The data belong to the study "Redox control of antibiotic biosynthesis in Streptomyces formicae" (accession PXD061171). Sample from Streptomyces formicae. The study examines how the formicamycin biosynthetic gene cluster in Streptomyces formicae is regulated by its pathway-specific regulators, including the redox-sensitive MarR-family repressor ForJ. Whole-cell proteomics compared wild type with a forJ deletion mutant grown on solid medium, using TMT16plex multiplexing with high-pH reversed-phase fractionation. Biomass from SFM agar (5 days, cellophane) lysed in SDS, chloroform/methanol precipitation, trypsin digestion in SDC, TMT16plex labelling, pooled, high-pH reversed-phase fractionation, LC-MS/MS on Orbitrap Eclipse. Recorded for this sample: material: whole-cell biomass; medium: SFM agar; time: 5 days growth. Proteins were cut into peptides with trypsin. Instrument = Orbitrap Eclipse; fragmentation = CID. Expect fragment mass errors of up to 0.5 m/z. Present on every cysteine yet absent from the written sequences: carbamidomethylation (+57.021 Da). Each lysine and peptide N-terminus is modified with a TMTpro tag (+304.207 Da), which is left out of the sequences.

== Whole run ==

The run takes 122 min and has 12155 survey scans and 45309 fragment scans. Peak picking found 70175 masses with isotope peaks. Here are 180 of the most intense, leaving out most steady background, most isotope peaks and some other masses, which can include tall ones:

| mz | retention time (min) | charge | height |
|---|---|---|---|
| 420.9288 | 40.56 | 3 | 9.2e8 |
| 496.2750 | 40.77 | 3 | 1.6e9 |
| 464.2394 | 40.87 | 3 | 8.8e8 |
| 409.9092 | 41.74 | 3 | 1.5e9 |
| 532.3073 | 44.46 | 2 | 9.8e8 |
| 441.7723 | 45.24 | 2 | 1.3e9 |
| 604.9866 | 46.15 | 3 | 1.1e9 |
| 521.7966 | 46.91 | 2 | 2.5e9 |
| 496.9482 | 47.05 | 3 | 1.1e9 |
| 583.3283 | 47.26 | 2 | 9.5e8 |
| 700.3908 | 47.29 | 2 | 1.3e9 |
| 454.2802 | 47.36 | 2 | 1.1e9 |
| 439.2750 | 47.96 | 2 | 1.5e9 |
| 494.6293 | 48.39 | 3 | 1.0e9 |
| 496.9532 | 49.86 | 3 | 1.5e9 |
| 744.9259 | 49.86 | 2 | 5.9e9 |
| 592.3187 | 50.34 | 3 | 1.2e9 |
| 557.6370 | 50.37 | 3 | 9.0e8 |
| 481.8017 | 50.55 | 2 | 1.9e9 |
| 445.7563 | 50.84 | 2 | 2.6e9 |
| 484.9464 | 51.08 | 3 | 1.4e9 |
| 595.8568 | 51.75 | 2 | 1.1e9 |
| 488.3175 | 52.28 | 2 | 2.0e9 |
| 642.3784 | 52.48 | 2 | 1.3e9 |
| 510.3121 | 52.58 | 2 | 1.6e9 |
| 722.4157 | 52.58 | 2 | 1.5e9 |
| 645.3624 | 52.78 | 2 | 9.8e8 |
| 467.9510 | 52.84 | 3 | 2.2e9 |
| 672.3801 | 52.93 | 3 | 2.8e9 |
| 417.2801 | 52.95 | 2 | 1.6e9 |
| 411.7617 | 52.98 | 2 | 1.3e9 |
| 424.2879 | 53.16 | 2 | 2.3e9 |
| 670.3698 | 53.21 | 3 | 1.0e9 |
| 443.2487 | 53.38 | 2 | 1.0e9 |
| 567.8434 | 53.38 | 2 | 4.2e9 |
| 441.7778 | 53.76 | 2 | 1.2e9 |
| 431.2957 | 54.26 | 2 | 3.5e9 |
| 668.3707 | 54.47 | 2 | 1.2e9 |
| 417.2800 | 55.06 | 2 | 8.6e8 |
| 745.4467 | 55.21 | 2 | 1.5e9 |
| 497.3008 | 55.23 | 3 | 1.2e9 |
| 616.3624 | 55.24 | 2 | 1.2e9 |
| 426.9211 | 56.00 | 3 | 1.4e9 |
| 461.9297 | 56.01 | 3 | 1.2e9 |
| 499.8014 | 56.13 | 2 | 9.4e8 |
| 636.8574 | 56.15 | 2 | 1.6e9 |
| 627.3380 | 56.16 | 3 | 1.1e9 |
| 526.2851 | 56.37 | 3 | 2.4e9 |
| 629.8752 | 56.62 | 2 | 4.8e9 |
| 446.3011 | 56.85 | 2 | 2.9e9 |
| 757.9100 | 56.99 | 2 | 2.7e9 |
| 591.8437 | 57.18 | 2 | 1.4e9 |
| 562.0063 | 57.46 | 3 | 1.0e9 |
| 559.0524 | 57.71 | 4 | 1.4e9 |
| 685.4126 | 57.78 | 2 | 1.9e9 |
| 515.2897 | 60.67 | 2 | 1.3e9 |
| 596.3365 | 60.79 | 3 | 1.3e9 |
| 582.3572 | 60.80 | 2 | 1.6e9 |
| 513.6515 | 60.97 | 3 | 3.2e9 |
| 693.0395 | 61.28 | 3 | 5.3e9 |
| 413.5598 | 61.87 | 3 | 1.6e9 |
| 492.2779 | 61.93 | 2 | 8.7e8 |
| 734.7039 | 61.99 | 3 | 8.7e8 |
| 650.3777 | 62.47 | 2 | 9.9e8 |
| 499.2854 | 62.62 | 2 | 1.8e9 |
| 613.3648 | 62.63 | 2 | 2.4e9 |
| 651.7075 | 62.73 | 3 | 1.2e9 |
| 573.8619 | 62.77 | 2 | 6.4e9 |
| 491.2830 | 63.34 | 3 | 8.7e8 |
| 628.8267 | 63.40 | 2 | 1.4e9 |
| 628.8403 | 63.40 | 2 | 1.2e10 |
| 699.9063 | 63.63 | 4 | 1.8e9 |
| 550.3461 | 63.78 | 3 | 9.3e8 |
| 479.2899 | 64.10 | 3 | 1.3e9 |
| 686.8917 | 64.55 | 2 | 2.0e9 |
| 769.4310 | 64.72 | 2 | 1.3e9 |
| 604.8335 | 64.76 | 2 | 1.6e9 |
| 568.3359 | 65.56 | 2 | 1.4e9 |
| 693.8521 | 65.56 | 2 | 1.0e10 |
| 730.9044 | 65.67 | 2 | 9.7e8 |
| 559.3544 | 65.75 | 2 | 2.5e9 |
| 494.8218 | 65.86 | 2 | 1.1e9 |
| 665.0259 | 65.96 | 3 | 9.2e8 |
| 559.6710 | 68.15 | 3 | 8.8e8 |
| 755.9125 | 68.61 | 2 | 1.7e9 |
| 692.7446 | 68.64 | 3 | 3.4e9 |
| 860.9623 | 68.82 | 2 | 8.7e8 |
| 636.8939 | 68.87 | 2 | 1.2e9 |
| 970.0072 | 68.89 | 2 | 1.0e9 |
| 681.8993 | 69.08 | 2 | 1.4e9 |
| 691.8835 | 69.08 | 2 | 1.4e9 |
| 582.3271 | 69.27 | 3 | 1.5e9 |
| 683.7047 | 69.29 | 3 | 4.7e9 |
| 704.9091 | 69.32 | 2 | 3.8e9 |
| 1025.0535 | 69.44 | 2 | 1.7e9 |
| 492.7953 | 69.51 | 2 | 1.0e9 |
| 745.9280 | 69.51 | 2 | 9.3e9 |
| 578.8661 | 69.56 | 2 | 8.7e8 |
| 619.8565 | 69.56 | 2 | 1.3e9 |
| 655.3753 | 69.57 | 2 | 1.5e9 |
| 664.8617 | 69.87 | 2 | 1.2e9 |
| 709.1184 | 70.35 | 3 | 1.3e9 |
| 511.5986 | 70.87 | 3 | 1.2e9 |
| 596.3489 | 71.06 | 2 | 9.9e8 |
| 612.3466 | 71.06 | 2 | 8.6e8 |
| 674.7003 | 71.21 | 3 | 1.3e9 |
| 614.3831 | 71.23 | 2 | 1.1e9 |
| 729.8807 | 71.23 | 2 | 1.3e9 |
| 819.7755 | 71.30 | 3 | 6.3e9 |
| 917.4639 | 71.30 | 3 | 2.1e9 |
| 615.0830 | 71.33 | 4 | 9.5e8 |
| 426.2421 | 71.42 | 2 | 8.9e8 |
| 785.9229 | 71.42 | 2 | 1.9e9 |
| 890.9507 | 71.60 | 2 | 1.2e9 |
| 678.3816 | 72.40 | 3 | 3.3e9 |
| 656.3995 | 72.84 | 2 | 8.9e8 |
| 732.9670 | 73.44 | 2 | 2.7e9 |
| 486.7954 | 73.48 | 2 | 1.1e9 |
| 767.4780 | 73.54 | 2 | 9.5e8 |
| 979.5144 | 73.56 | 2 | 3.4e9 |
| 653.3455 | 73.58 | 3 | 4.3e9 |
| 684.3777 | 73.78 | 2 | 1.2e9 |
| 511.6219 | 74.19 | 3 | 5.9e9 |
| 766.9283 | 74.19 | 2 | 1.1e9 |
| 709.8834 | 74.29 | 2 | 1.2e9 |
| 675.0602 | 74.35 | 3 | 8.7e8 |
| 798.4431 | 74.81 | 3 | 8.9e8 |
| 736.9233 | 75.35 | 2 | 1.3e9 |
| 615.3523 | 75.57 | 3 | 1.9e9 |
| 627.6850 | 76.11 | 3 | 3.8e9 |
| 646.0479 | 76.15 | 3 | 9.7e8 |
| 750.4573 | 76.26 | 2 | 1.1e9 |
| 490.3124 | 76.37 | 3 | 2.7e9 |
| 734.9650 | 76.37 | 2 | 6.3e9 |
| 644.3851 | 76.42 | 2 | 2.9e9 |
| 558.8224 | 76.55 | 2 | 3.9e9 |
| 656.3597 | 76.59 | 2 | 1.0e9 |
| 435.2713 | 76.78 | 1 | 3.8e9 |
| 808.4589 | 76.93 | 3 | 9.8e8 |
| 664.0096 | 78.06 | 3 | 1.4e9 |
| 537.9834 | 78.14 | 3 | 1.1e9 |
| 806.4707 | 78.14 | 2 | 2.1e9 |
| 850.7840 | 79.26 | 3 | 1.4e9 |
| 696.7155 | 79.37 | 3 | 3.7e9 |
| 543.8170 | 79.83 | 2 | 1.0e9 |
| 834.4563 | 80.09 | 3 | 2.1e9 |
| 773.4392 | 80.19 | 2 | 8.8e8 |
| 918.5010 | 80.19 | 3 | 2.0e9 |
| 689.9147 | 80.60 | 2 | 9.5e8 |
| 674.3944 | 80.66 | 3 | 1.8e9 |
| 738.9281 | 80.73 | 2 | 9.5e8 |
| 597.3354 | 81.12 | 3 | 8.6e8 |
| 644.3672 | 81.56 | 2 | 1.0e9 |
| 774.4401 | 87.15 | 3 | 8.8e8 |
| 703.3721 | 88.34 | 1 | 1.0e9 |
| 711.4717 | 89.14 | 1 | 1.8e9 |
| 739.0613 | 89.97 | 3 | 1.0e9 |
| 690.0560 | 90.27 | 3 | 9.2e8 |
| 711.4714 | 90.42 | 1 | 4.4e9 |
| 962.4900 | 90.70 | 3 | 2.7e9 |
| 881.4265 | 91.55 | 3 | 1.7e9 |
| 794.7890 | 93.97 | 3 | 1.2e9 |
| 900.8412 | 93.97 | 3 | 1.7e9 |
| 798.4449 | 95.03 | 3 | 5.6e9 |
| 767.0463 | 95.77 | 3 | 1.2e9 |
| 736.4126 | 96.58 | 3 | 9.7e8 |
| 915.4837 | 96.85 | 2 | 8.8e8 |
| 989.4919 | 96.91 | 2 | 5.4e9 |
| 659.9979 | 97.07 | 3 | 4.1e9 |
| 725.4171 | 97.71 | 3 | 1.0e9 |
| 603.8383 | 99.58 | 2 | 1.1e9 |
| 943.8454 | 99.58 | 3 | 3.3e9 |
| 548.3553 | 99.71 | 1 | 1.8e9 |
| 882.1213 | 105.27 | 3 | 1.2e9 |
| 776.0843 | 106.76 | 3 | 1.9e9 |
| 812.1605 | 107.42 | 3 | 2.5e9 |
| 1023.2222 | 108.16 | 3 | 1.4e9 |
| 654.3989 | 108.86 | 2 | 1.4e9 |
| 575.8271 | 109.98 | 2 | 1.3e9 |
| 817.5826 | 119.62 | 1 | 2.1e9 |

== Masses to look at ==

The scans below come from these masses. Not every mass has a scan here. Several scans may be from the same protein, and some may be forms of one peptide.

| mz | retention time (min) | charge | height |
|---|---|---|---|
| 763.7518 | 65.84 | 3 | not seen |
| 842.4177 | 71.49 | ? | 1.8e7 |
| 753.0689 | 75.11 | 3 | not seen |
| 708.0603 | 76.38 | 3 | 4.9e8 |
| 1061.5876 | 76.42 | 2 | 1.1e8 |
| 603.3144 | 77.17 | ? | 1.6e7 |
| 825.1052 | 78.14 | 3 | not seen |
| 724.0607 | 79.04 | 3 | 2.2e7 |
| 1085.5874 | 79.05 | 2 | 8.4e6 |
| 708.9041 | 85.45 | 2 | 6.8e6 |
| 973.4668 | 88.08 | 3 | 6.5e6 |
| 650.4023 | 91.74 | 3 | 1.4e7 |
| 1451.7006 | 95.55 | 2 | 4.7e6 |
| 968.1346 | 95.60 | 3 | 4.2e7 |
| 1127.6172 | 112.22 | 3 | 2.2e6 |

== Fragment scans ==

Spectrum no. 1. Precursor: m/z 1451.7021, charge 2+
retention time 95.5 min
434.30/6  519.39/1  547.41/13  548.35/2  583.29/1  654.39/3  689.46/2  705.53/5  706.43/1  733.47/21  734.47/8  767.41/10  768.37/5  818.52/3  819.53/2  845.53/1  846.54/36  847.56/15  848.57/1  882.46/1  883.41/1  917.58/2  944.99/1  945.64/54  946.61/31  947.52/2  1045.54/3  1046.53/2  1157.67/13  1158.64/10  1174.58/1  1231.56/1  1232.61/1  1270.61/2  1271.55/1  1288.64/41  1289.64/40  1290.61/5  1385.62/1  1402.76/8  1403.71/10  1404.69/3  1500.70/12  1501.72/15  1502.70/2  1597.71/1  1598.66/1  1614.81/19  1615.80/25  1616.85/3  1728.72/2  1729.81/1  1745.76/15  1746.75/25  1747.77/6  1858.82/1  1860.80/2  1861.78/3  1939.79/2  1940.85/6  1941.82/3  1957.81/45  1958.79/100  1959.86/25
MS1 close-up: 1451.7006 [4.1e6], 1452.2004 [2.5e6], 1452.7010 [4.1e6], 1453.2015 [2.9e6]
Assignments: {"434.30": "b1", "519.39": "a2", "547.41": "b2", "548.35": "b2+i", "583.29": "y5", "654.39": "y6", "705.53": "a3", "733.47": "b3", "734.47": "b3+i", "767.41": "y7", "768.37": "y7+i", "818.52": "a4", "846.54": "b4", "847.56": "b4+i", "882.46": "y8", "945.64": "b5", "946.61": "b5+i", "1045.54": "y9", "1046.53": "y9+i", "1157.67": "b7", "1158.64": "b7+i", "1174.58": "y10", "1288.64": "y12", "1289.64": "y12+i", "1402.76": "b9", "1403.71": "y13", "1404.69": "y13+i", "1500.70": "y14", "1614.81": "b11 or y15", "1745.76": "y16", "1860.80": "y17", "1939.79": "y18-H2O", "1940.85": "y18-NH3", "1941.82": "y18-NH3+i", "1957.81": "y18"}
Putative peptide: EIWIVPDMNPDGGEYDIATGSYR
Match probability: 99%
Close rivals: n/a

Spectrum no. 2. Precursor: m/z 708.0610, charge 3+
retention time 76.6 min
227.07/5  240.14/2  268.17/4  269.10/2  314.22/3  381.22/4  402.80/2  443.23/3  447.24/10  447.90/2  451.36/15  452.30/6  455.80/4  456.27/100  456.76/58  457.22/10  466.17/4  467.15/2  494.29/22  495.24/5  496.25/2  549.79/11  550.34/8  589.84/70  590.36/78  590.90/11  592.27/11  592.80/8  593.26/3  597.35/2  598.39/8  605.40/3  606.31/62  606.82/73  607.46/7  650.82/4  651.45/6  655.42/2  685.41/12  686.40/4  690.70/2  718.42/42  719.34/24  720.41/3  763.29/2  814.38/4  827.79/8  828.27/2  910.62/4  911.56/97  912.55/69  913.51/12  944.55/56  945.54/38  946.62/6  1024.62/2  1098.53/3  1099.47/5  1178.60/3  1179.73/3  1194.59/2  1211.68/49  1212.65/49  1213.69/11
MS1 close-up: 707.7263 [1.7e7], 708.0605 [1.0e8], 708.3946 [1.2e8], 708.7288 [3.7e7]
Assignments: {"451.36": "y1", "452.30": "y1+i", "456.27": "y5^2", "549.79": "b8^2", "589.84": "y8^2", "597.35": "b9-H2O^2", "598.39": "y2", "605.40": "b3", "606.82": "b9^2", "685.41": "y3", "686.40": "y3+i", "718.42": "b4", "719.34": "b4+i", "814.38": "y4", "911.56": "y5", "912.55": "y5+i", "944.55": "b6", "945.54": "b6+i", "1024.62": "y6", "1098.53": "b8", "1178.60": "y8", "1211.68": "b9"}
Putative peptide: GENIPEPGIPESFK
Match probability: 99%
Close rivals: n/a

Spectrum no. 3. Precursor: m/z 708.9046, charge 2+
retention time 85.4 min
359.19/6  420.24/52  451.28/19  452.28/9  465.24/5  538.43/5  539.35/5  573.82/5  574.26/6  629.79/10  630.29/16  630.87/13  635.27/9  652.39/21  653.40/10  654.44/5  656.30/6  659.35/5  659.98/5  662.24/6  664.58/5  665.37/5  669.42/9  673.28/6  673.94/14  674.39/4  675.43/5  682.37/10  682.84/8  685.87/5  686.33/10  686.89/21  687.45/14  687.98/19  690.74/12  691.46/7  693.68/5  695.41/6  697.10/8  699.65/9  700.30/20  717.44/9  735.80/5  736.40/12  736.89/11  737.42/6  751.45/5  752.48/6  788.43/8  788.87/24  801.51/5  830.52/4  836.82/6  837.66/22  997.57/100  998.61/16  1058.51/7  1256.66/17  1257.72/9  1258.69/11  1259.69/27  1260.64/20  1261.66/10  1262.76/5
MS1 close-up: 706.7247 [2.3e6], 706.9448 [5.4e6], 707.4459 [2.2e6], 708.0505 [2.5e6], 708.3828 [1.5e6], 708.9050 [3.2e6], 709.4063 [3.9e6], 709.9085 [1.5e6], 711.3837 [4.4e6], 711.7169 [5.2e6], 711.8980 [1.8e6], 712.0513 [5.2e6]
Assignments: {"359.19": "y3", "420.24": "b1", "682.37": "y6-H2O", "717.44": "b4", "830.52": "b5", "997.57": "y9", "998.61": "y9+i", "1058.51": "b7"}
Putative peptide: DPAELVEALR
Match probability: 90%
Close rivals: n/a

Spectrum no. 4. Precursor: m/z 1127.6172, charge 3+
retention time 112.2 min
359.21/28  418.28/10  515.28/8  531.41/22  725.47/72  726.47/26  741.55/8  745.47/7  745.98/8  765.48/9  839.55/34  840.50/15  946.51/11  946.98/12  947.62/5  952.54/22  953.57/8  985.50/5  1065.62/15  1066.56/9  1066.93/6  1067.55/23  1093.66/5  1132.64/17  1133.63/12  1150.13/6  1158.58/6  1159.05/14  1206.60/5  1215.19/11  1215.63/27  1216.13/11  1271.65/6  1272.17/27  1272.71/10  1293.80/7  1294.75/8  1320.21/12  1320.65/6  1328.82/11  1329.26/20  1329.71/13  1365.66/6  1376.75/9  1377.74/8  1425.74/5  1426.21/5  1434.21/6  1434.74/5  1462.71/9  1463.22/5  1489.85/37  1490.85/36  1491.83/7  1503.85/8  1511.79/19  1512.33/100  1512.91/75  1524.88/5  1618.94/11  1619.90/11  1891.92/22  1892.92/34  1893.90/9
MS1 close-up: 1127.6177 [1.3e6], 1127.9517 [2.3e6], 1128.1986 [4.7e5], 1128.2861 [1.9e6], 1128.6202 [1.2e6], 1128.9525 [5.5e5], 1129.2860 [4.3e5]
Assignments: {"359.21": "y3", "418.28": "b1", "515.28": "y5", "531.41": "b2", "725.47": "y7", "726.47": "y7+i", "741.55": "b4", "839.55": "y8", "840.50": "y8+i", "946.51": "y18^2 or b14^2", "952.54": "y9", "953.57": "y9+i", "985.50": "b6", "1065.62": "y10", "1066.56": "y10+i", "1067.55": "y20-H2O^2", "1132.64": "b7", "1133.63": "b7+i", "1159.05": "b18^2", "1215.63": "b19^2", "1272.17": "b20^2", "1293.80": "y12", "1294.75": "y12+i", "1320.65": "y24^2", "1328.82": "b21^2", "1376.75": "b9", "1377.74": "b9+i", "1426.21": "y26^2", "1462.71": "b24^2", "1489.85": "y14 or b10", "1511.79": "b25^2", "1618.94": "b11", "1619.90": "b11+i", "1891.92": "y18 or b14"}
Putative peptide: ILPIEDM[Oxidation]PFLEDGTPVDIILNPLGVPSR
Match probability: 99%
Close rivals: n/a

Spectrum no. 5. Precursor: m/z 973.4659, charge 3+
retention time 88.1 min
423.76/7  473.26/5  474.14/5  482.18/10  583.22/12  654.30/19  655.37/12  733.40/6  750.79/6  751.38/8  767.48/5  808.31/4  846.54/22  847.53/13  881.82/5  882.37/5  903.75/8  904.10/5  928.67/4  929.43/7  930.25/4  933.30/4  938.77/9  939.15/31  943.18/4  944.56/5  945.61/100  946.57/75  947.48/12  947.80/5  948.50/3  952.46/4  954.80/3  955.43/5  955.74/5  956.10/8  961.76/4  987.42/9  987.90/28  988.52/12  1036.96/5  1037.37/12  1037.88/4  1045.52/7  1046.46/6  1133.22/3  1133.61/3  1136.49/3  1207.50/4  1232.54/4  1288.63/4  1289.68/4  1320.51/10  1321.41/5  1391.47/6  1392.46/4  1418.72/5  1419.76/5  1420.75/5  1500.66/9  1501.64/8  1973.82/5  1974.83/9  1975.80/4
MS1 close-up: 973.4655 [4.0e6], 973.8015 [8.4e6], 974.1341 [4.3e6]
Relative to scan 1, the neutral mass is about 15.99 Da heavier. The peaks in common include scan 1's b5, y5, y6, y7, y8, y9, y12 and y14. Moved by the same mass: that scan's b9 to 1418.72, y18 to 1973.82.
Assignments: {"482.18": "y4", "583.22": "y5", "654.30": "y6", "733.40": "b3", "750.79": "y14^2", "767.48": "y7", "808.31": "y15^2", "846.54": "b4", "847.53": "b4+i", "882.37": "y8", "939.15": "y17^2", "945.61": "b5", "946.57": "b5+i", "987.90": "y18^2", "1037.37": "y19^2", "1045.52": "y9", "1046.46": "y9+i", "1133.22": "b17^2", "1288.63": "y12", "1418.72": "b9", "1500.66": "y14", "1501.64": "y14+i", "1973.82": "y18"}
Putative peptide: EIWIVPDM[Oxidation]NPDGGEYDIATGSYR
Match probability: 99%
Close rivals: n/a

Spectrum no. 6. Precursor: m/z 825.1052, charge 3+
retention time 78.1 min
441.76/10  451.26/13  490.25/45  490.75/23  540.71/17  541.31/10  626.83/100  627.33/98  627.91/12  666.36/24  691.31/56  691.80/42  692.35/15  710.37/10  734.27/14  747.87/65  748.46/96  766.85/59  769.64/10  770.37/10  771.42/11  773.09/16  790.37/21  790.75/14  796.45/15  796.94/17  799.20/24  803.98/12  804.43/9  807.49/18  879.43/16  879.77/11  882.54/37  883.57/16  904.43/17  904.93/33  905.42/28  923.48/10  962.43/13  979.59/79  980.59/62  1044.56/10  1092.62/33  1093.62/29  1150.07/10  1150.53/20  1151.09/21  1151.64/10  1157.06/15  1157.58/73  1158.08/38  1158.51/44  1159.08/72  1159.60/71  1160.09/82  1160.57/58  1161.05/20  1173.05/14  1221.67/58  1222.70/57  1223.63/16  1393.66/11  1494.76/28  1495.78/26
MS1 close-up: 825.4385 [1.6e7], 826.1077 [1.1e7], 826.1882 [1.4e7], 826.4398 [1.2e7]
Assignments: {"441.76": "y8^2", "490.25": "y9^2", "540.71": "b6^2", "626.83": "b8^2", "666.36": "b3", "691.31": "b9^2", "710.37": "y6-H2O", "747.87": "b10^2", "796.45": "b11^2", "804.43": "b4-H2O", "882.54": "y8", "883.57": "y8+i", "904.93": "y16^2", "979.59": "y9", "980.59": "y9+i", "1092.62": "y10", "1093.62": "y10+i", "1150.53": "b18^2", "1221.67": "y11", "1393.66": "y13", "1494.76": "b10", "1495.78": "b10+i"}
Putative peptide: VFDREEGDELPPGVNQLVR
Match probability: 90%
Close rivals: n/a

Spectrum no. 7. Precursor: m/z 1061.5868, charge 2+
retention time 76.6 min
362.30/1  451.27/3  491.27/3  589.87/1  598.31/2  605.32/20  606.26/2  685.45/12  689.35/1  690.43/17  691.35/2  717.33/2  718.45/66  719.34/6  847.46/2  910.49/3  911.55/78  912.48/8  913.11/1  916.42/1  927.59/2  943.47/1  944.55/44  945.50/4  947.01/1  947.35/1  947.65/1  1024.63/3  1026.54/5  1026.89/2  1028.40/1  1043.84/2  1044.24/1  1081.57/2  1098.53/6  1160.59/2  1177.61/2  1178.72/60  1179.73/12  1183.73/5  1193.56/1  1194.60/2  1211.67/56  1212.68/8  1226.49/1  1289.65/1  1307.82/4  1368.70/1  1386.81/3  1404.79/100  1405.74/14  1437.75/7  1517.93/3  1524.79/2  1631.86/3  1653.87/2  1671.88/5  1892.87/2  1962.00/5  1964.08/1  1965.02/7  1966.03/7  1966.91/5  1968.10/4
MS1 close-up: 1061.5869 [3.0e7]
The same neutral mass as scan 2, at another charge and at about the same time. Recurring here: scan 2's b8, b9, y1, y2, y3, y5, y6 and y8.
Assignments: {"362.30": "b1", "451.27": "y1", "491.27": "b2", "598.31": "y2", "605.32": "b3", "606.26": "b3+i", "685.45": "y3", "690.43": "a4", "718.45": "b4", "719.34": "b4+i", "911.55": "y5", "912.48": "y5+i", "944.55": "b6", "945.50": "b6+i", "1024.63": "y6", "1098.53": "b8", "1160.59": "y8-H2O", "1178.72": "y8", "1179.73": "y8+i", "1183.73": "a9", "1194.60": "b9-NH3", "1211.67": "b9", "1212.68": "b9+i", "1307.82": "y9", "1386.81": "y10-H2O", "1404.79": "y10", "1405.74": "y10+i", "1437.75": "b11", "1517.93": "y11", "1524.79": "b12", "1631.86": "y12", "1653.87": "b13-H2O", "1671.88": "b13"}
Putative peptide: GENIPEPGIPESFK
Match probability: 99%
Close rivals: n/a

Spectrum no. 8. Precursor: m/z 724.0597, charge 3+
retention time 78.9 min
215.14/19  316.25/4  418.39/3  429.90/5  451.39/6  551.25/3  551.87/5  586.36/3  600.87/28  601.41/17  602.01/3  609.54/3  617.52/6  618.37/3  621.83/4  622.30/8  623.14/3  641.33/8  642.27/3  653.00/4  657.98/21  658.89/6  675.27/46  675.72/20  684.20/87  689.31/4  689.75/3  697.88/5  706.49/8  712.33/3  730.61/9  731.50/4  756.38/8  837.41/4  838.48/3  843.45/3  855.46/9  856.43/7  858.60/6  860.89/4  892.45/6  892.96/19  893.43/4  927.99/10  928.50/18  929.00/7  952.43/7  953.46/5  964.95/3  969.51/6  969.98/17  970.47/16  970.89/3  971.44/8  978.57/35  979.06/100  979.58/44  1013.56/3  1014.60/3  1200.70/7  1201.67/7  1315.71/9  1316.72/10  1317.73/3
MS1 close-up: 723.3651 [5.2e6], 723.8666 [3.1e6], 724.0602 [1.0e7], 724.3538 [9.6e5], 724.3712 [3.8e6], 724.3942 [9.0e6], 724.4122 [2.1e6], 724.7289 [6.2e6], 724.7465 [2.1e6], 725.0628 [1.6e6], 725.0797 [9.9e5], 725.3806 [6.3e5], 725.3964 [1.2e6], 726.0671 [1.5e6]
Assignments: {"215.14": "y2", "316.25": "y3", "418.39": "b1", "600.87": "b9^2", "617.52": "b3", "697.88": "b11-H2O^2", "730.61": "b4", "731.50": "b4+i", "837.41": "y9-H2O", "855.46": "y9", "858.60": "b6", "892.96": "b15^2", "927.99": "b16^2", "952.43": "y10-H2O", "969.51": "b17-H2O^2", "970.47": "y10", "978.57": "b17^2", "1200.70": "b9", "1201.67": "b9+i", "1315.71": "b10"}
Putative peptide: LQAIGADQVDPGTNVATPV
Match probability: 90%
Close rivals: n/a

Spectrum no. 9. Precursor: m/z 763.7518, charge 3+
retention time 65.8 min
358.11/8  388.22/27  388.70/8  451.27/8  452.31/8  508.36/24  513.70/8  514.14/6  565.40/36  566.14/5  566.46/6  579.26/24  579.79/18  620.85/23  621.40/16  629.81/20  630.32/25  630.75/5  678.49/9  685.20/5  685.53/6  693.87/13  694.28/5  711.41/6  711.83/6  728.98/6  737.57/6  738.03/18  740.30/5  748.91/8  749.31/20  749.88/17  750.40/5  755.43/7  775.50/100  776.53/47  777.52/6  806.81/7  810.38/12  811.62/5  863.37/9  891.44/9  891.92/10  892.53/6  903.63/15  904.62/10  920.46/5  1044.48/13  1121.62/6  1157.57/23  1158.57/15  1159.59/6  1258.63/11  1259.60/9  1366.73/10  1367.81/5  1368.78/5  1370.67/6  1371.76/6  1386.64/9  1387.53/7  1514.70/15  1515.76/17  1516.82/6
Assignments: {"388.22": "y5^2", "451.27": "y1", "508.36": "y2", "565.40": "y3", "579.26": "b8^2", "620.85": "b9-H2O^2", "629.81": "b9^2", "678.49": "y4", "693.87": "b10^2", "740.30": "y11^2", "748.91": "b11-H2O^2", "775.50": "y5", "776.53": "y5+i", "810.38": "b5", "863.37": "b13^2", "891.92": "b14^2", "903.63": "y6", "904.62": "y6+i", "1044.48": "b7", "1157.57": "b8", "1158.57": "b8+i", "1258.63": "b9", "1259.60": "b9+i", "1368.78": "b10-H2O", "1386.64": "b10", "1387.53": "b10+i", "1514.70": "b11", "1515.76": "b11+i"}
Putative peptide: STGPYSM[Oxidation]ITQQPLGGK
Match probability: 99%
Close rivals: n/a

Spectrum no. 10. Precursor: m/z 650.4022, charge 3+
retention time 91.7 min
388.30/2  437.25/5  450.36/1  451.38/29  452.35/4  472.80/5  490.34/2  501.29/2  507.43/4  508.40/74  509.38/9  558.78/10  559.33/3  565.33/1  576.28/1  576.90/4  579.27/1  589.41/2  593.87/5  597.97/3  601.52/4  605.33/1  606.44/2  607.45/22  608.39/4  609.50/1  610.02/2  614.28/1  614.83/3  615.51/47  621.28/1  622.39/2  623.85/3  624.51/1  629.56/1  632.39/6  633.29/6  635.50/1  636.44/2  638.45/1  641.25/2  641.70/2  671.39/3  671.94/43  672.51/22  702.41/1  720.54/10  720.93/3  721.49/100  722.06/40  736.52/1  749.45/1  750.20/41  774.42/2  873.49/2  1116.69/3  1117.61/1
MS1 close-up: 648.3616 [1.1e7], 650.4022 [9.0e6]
Assignments: {"451.38": "y1", "452.35": "y1+i", "472.80": "b7^2", "490.34": "y2-H2O", "501.29": "b8^2", "508.40": "y2", "509.38": "y2+i", "558.78": "b9^2", "606.44": "b10-H2O^2", "607.45": "y3", "608.39": "y3+i", "615.51": "b10^2", "671.94": "b11^2", "720.54": "y4", "721.49": "b12^2", "750.20": "b13^2", "873.49": "b6", "1116.69": "b9", "1117.61": "b9+i"}
Putative peptide: IGAEVVAGDILVGK
Match probability: 99%
Close rivals: n/a

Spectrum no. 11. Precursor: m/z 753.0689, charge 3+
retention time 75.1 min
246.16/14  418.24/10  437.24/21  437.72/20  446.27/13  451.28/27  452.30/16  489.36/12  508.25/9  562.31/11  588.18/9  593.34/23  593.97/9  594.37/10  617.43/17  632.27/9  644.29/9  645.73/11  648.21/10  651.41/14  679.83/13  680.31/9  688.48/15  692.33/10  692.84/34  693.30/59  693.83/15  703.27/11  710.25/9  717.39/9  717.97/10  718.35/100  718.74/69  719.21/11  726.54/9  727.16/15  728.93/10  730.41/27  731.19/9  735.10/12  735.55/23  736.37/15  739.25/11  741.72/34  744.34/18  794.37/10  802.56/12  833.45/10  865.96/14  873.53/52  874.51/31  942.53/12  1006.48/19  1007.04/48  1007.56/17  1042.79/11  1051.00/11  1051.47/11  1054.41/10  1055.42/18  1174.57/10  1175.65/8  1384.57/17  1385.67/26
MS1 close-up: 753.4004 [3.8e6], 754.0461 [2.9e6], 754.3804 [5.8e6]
Assignments: {"246.16": "y2", "418.24": "b1", "446.27": "y4", "489.36": "b2", "593.34": "y5", "617.43": "b3", "644.29": "y11^2", "688.48": "b4", "693.30": "y12^2", "730.41": "y6", "802.56": "b5", "873.53": "b6", "874.51": "b6+i", "1006.48": "b16^2", "1174.57": "y10", "1175.65": "y10+i", "1384.57": "y12"}
Putative peptide: IAQANAPLTDDLHFAEAR
Match probability: 99%
Close rivals: n/a

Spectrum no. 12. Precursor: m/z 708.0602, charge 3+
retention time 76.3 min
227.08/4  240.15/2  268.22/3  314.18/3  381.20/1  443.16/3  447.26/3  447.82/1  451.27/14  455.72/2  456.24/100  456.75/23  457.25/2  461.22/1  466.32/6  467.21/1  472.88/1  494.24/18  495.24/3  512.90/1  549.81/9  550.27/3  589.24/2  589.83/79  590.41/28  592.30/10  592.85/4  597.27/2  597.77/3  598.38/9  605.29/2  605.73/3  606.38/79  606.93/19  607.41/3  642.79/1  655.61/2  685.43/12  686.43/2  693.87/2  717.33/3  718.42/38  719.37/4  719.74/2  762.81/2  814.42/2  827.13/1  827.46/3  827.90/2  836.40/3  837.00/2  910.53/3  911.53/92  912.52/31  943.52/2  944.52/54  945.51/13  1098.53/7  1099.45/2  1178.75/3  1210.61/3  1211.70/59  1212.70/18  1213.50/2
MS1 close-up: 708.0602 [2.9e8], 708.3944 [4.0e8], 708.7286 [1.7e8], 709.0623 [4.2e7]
The same neutral mass as scan 7, in a different charge state and at about the same time. The peaks in common include scan 7's b6, b8, b9, y1, y2, y3, y5 and y8.
Assignments: {"451.27": "y1", "456.24": "y5^2", "549.81": "b8^2", "589.83": "y8^2", "598.38": "y2", "605.29": "b3", "606.38": "b9^2", "685.43": "y3", "686.43": "y3+i", "718.42": "b4", "814.42": "y4", "827.46": "b13-H2O^2", "836.40": "b13^2", "911.53": "y5", "912.52": "y5+i", "944.52": "b6", "945.51": "b6+i", "1098.53": "b8", "1099.45": "b8+i", "1178.75": "y8", "1211.70": "b9", "1212.70": "b9+i"}
Putative peptide: GENIPEPGIPESFK
Match probability: 99%
Close rivals: n/a

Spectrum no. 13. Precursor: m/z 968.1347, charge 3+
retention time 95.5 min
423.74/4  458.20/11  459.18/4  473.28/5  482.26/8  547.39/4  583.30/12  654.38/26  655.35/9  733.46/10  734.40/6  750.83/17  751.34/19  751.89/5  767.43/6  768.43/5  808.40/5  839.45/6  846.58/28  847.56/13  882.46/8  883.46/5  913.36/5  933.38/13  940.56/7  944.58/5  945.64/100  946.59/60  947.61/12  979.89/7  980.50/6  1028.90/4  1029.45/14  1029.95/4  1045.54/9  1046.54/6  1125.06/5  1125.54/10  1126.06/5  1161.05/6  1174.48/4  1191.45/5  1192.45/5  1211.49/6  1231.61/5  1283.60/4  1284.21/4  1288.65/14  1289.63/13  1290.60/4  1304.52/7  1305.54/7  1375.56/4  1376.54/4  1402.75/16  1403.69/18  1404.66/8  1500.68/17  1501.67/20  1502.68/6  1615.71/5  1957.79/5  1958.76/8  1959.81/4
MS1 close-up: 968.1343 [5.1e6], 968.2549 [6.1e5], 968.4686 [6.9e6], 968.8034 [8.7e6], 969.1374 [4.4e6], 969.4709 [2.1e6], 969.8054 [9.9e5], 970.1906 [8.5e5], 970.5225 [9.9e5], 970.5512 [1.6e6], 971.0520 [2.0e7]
The same neutral mass as scan 1, at another charge and at about the same time. Recurring here: that scan's y6, y7, y8, y9, y10, y13, y14 and y18.
Assignments: {"482.26": "y4", "547.39": "b2", "583.30": "y5", "654.38": "y6", "655.35": "y6+i", "733.46": "b3", "734.40": "b3+i", "750.83": "y14^2", "767.43": "y7", "846.58": "b4", "847.56": "b4+i", "882.46": "y8", "883.46": "y8+i", "945.64": "b5", "946.59": "b5+i", "1028.90": "y19^2", "1045.54": "y9", "1046.54": "y9+i", "1125.54": "b17^2", "1174.48": "y10", "1231.61": "y11", "1288.65": "y12 or b8", "1402.75": "b9", "1403.69": "y13", "1404.66": "y13+i", "1500.68": "y14", "1957.79": "y18"}
Putative peptide: EIWIVPDMNPDGGEYDIATGSYR
Match probability: 99%
Close rivals: n/a

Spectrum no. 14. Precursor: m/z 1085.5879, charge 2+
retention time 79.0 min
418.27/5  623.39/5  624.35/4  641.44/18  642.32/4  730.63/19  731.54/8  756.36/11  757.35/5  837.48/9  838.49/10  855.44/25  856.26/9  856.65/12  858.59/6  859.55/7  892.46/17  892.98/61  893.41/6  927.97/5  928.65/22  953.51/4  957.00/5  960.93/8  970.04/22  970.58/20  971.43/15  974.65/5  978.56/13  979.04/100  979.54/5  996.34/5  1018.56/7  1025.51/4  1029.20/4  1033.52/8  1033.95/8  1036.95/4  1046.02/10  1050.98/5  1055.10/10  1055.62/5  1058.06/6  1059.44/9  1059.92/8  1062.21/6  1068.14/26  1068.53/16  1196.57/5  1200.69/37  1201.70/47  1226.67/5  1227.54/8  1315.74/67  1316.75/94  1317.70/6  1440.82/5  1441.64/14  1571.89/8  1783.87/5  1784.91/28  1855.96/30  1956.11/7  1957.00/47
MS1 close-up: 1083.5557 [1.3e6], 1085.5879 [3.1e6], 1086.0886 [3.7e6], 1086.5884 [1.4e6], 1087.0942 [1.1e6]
Same neutral mass as scan 8, in a different charge state and at about the same time. Shared peaks include scan 8's b1, b4, b6, b9, b10, y9 and y10.
Assignments: {"418.27": "b1", "730.63": "b4", "731.54": "b4+i", "837.48": "y9-H2O", "838.49": "y9-NH3", "855.44": "y9", "856.26": "y9+i", "858.59": "b6", "953.51": "y10-NH3", "970.58": "y10", "971.43": "y10+i", "1200.69": "b9", "1315.74": "b10", "1440.82": "y15", "1783.87": "b15", "1956.11": "b17"}
Putative peptide: LQAIGADQVDPGTNVATPV
Match probability: 90%
Close rivals: n/a

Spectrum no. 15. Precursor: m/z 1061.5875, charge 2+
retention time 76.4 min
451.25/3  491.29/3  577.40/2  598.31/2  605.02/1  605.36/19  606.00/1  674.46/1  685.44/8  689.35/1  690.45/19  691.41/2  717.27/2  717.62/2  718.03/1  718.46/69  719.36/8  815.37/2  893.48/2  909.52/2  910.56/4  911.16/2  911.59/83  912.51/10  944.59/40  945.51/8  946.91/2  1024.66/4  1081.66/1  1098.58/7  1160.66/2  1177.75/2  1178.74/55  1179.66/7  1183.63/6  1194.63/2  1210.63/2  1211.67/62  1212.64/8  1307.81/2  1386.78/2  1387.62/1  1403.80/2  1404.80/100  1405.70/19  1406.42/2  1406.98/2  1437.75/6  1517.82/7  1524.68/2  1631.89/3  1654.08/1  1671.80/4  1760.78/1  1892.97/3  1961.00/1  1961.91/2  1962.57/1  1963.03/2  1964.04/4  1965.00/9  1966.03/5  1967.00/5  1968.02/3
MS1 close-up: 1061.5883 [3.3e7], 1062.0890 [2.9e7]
The same neutral mass as scan 2, at another charge and at about the same time. The peaks in common include that scan's b6, b8, b9, y1, y3, y5, y6 and y8.
Assignments: {"451.25": "y1", "491.29": "b2", "577.40": "a3", "605.36": "b3", "685.44": "y3", "690.45": "a4", "718.46": "b4", "719.36": "b4+i", "893.48": "y5-H2O", "911.59": "y5", "912.51": "y5+i", "944.59": "b6", "945.51": "b6+i", "1024.66": "y6", "1098.58": "b8", "1160.66": "y8-H2O", "1178.74": "y8", "1179.66": "y8+i", "1183.63": "a9", "1194.63": "b9-NH3", "1211.67": "b9", "1212.64": "b9+i", "1386.78": "y10-H2O", "1387.62": "y10-H2O+i", "1404.80": "y10", "1405.70": "y10+i", "1437.75": "b11", "1517.82": "y11", "1631.89": "y12", "1671.80": "b13"}
Putative peptide: GENIPEPGIPESFK
Match probability: 99%
Close rivals: n/a

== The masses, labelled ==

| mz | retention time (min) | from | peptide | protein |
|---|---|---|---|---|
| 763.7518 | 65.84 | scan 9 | STGPYSM[Oxidation]ITQQPLGGK | rpoB |
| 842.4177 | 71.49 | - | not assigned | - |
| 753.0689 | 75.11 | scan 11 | IAQANAPLTDDLHFAEAR | rpoB |
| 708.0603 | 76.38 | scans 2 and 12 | GENIPEPGIPESFK | rpoB |
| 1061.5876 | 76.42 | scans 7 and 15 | GENIPEPGIPESFK | rpoB |
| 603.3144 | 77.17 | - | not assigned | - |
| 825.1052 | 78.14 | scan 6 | VFDREEGDELPPGVNQLVR | rpoB |
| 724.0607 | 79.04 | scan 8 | LQAIGADQVDPGTNVATPV | rpoB |
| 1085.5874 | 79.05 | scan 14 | LQAIGADQVDPGTNVATPV | rpoB |
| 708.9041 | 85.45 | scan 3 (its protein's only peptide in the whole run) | DPAELVEALR | UPF0246 protein YaaA (A0A291Q7G6) (rests on one peptide) |
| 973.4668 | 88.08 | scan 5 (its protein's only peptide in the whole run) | EIWIVPDM[Oxidation]NPDGGEYDIATGSYR | Zinc carboxypeptidase (A0A291QEK4) (rests on one peptide) |
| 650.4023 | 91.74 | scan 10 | IGAEVVAGDILVGK | rpoB |
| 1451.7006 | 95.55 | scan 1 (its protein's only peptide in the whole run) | EIWIVPDMNPDGGEYDIATGSYR | Zinc carboxypeptidase (A0A291QEK4) (rests on one peptide) |
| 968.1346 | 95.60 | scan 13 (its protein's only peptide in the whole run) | EIWIVPDMNPDGGEYDIATGSYR | Zinc carboxypeptidase (A0A291QEK4) (rests on one peptide) |
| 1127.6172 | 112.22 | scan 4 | ILPIEDM[Oxidation]PFLEDGTPVDIILNPLGVPSR | rpoB |

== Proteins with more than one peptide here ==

- Scans 2, 4, 6, 7, 8, 9, 10, 11, 12, 14 and 15: 7 peptides of DNA-directed RNA polymerase subunit beta (rpoB, A0A291QE99). These scans cover residues 527-544, 778-791, 838-856, 884-911, 943-961, 1030-1045 and 1094-1107 of its 1161 residues.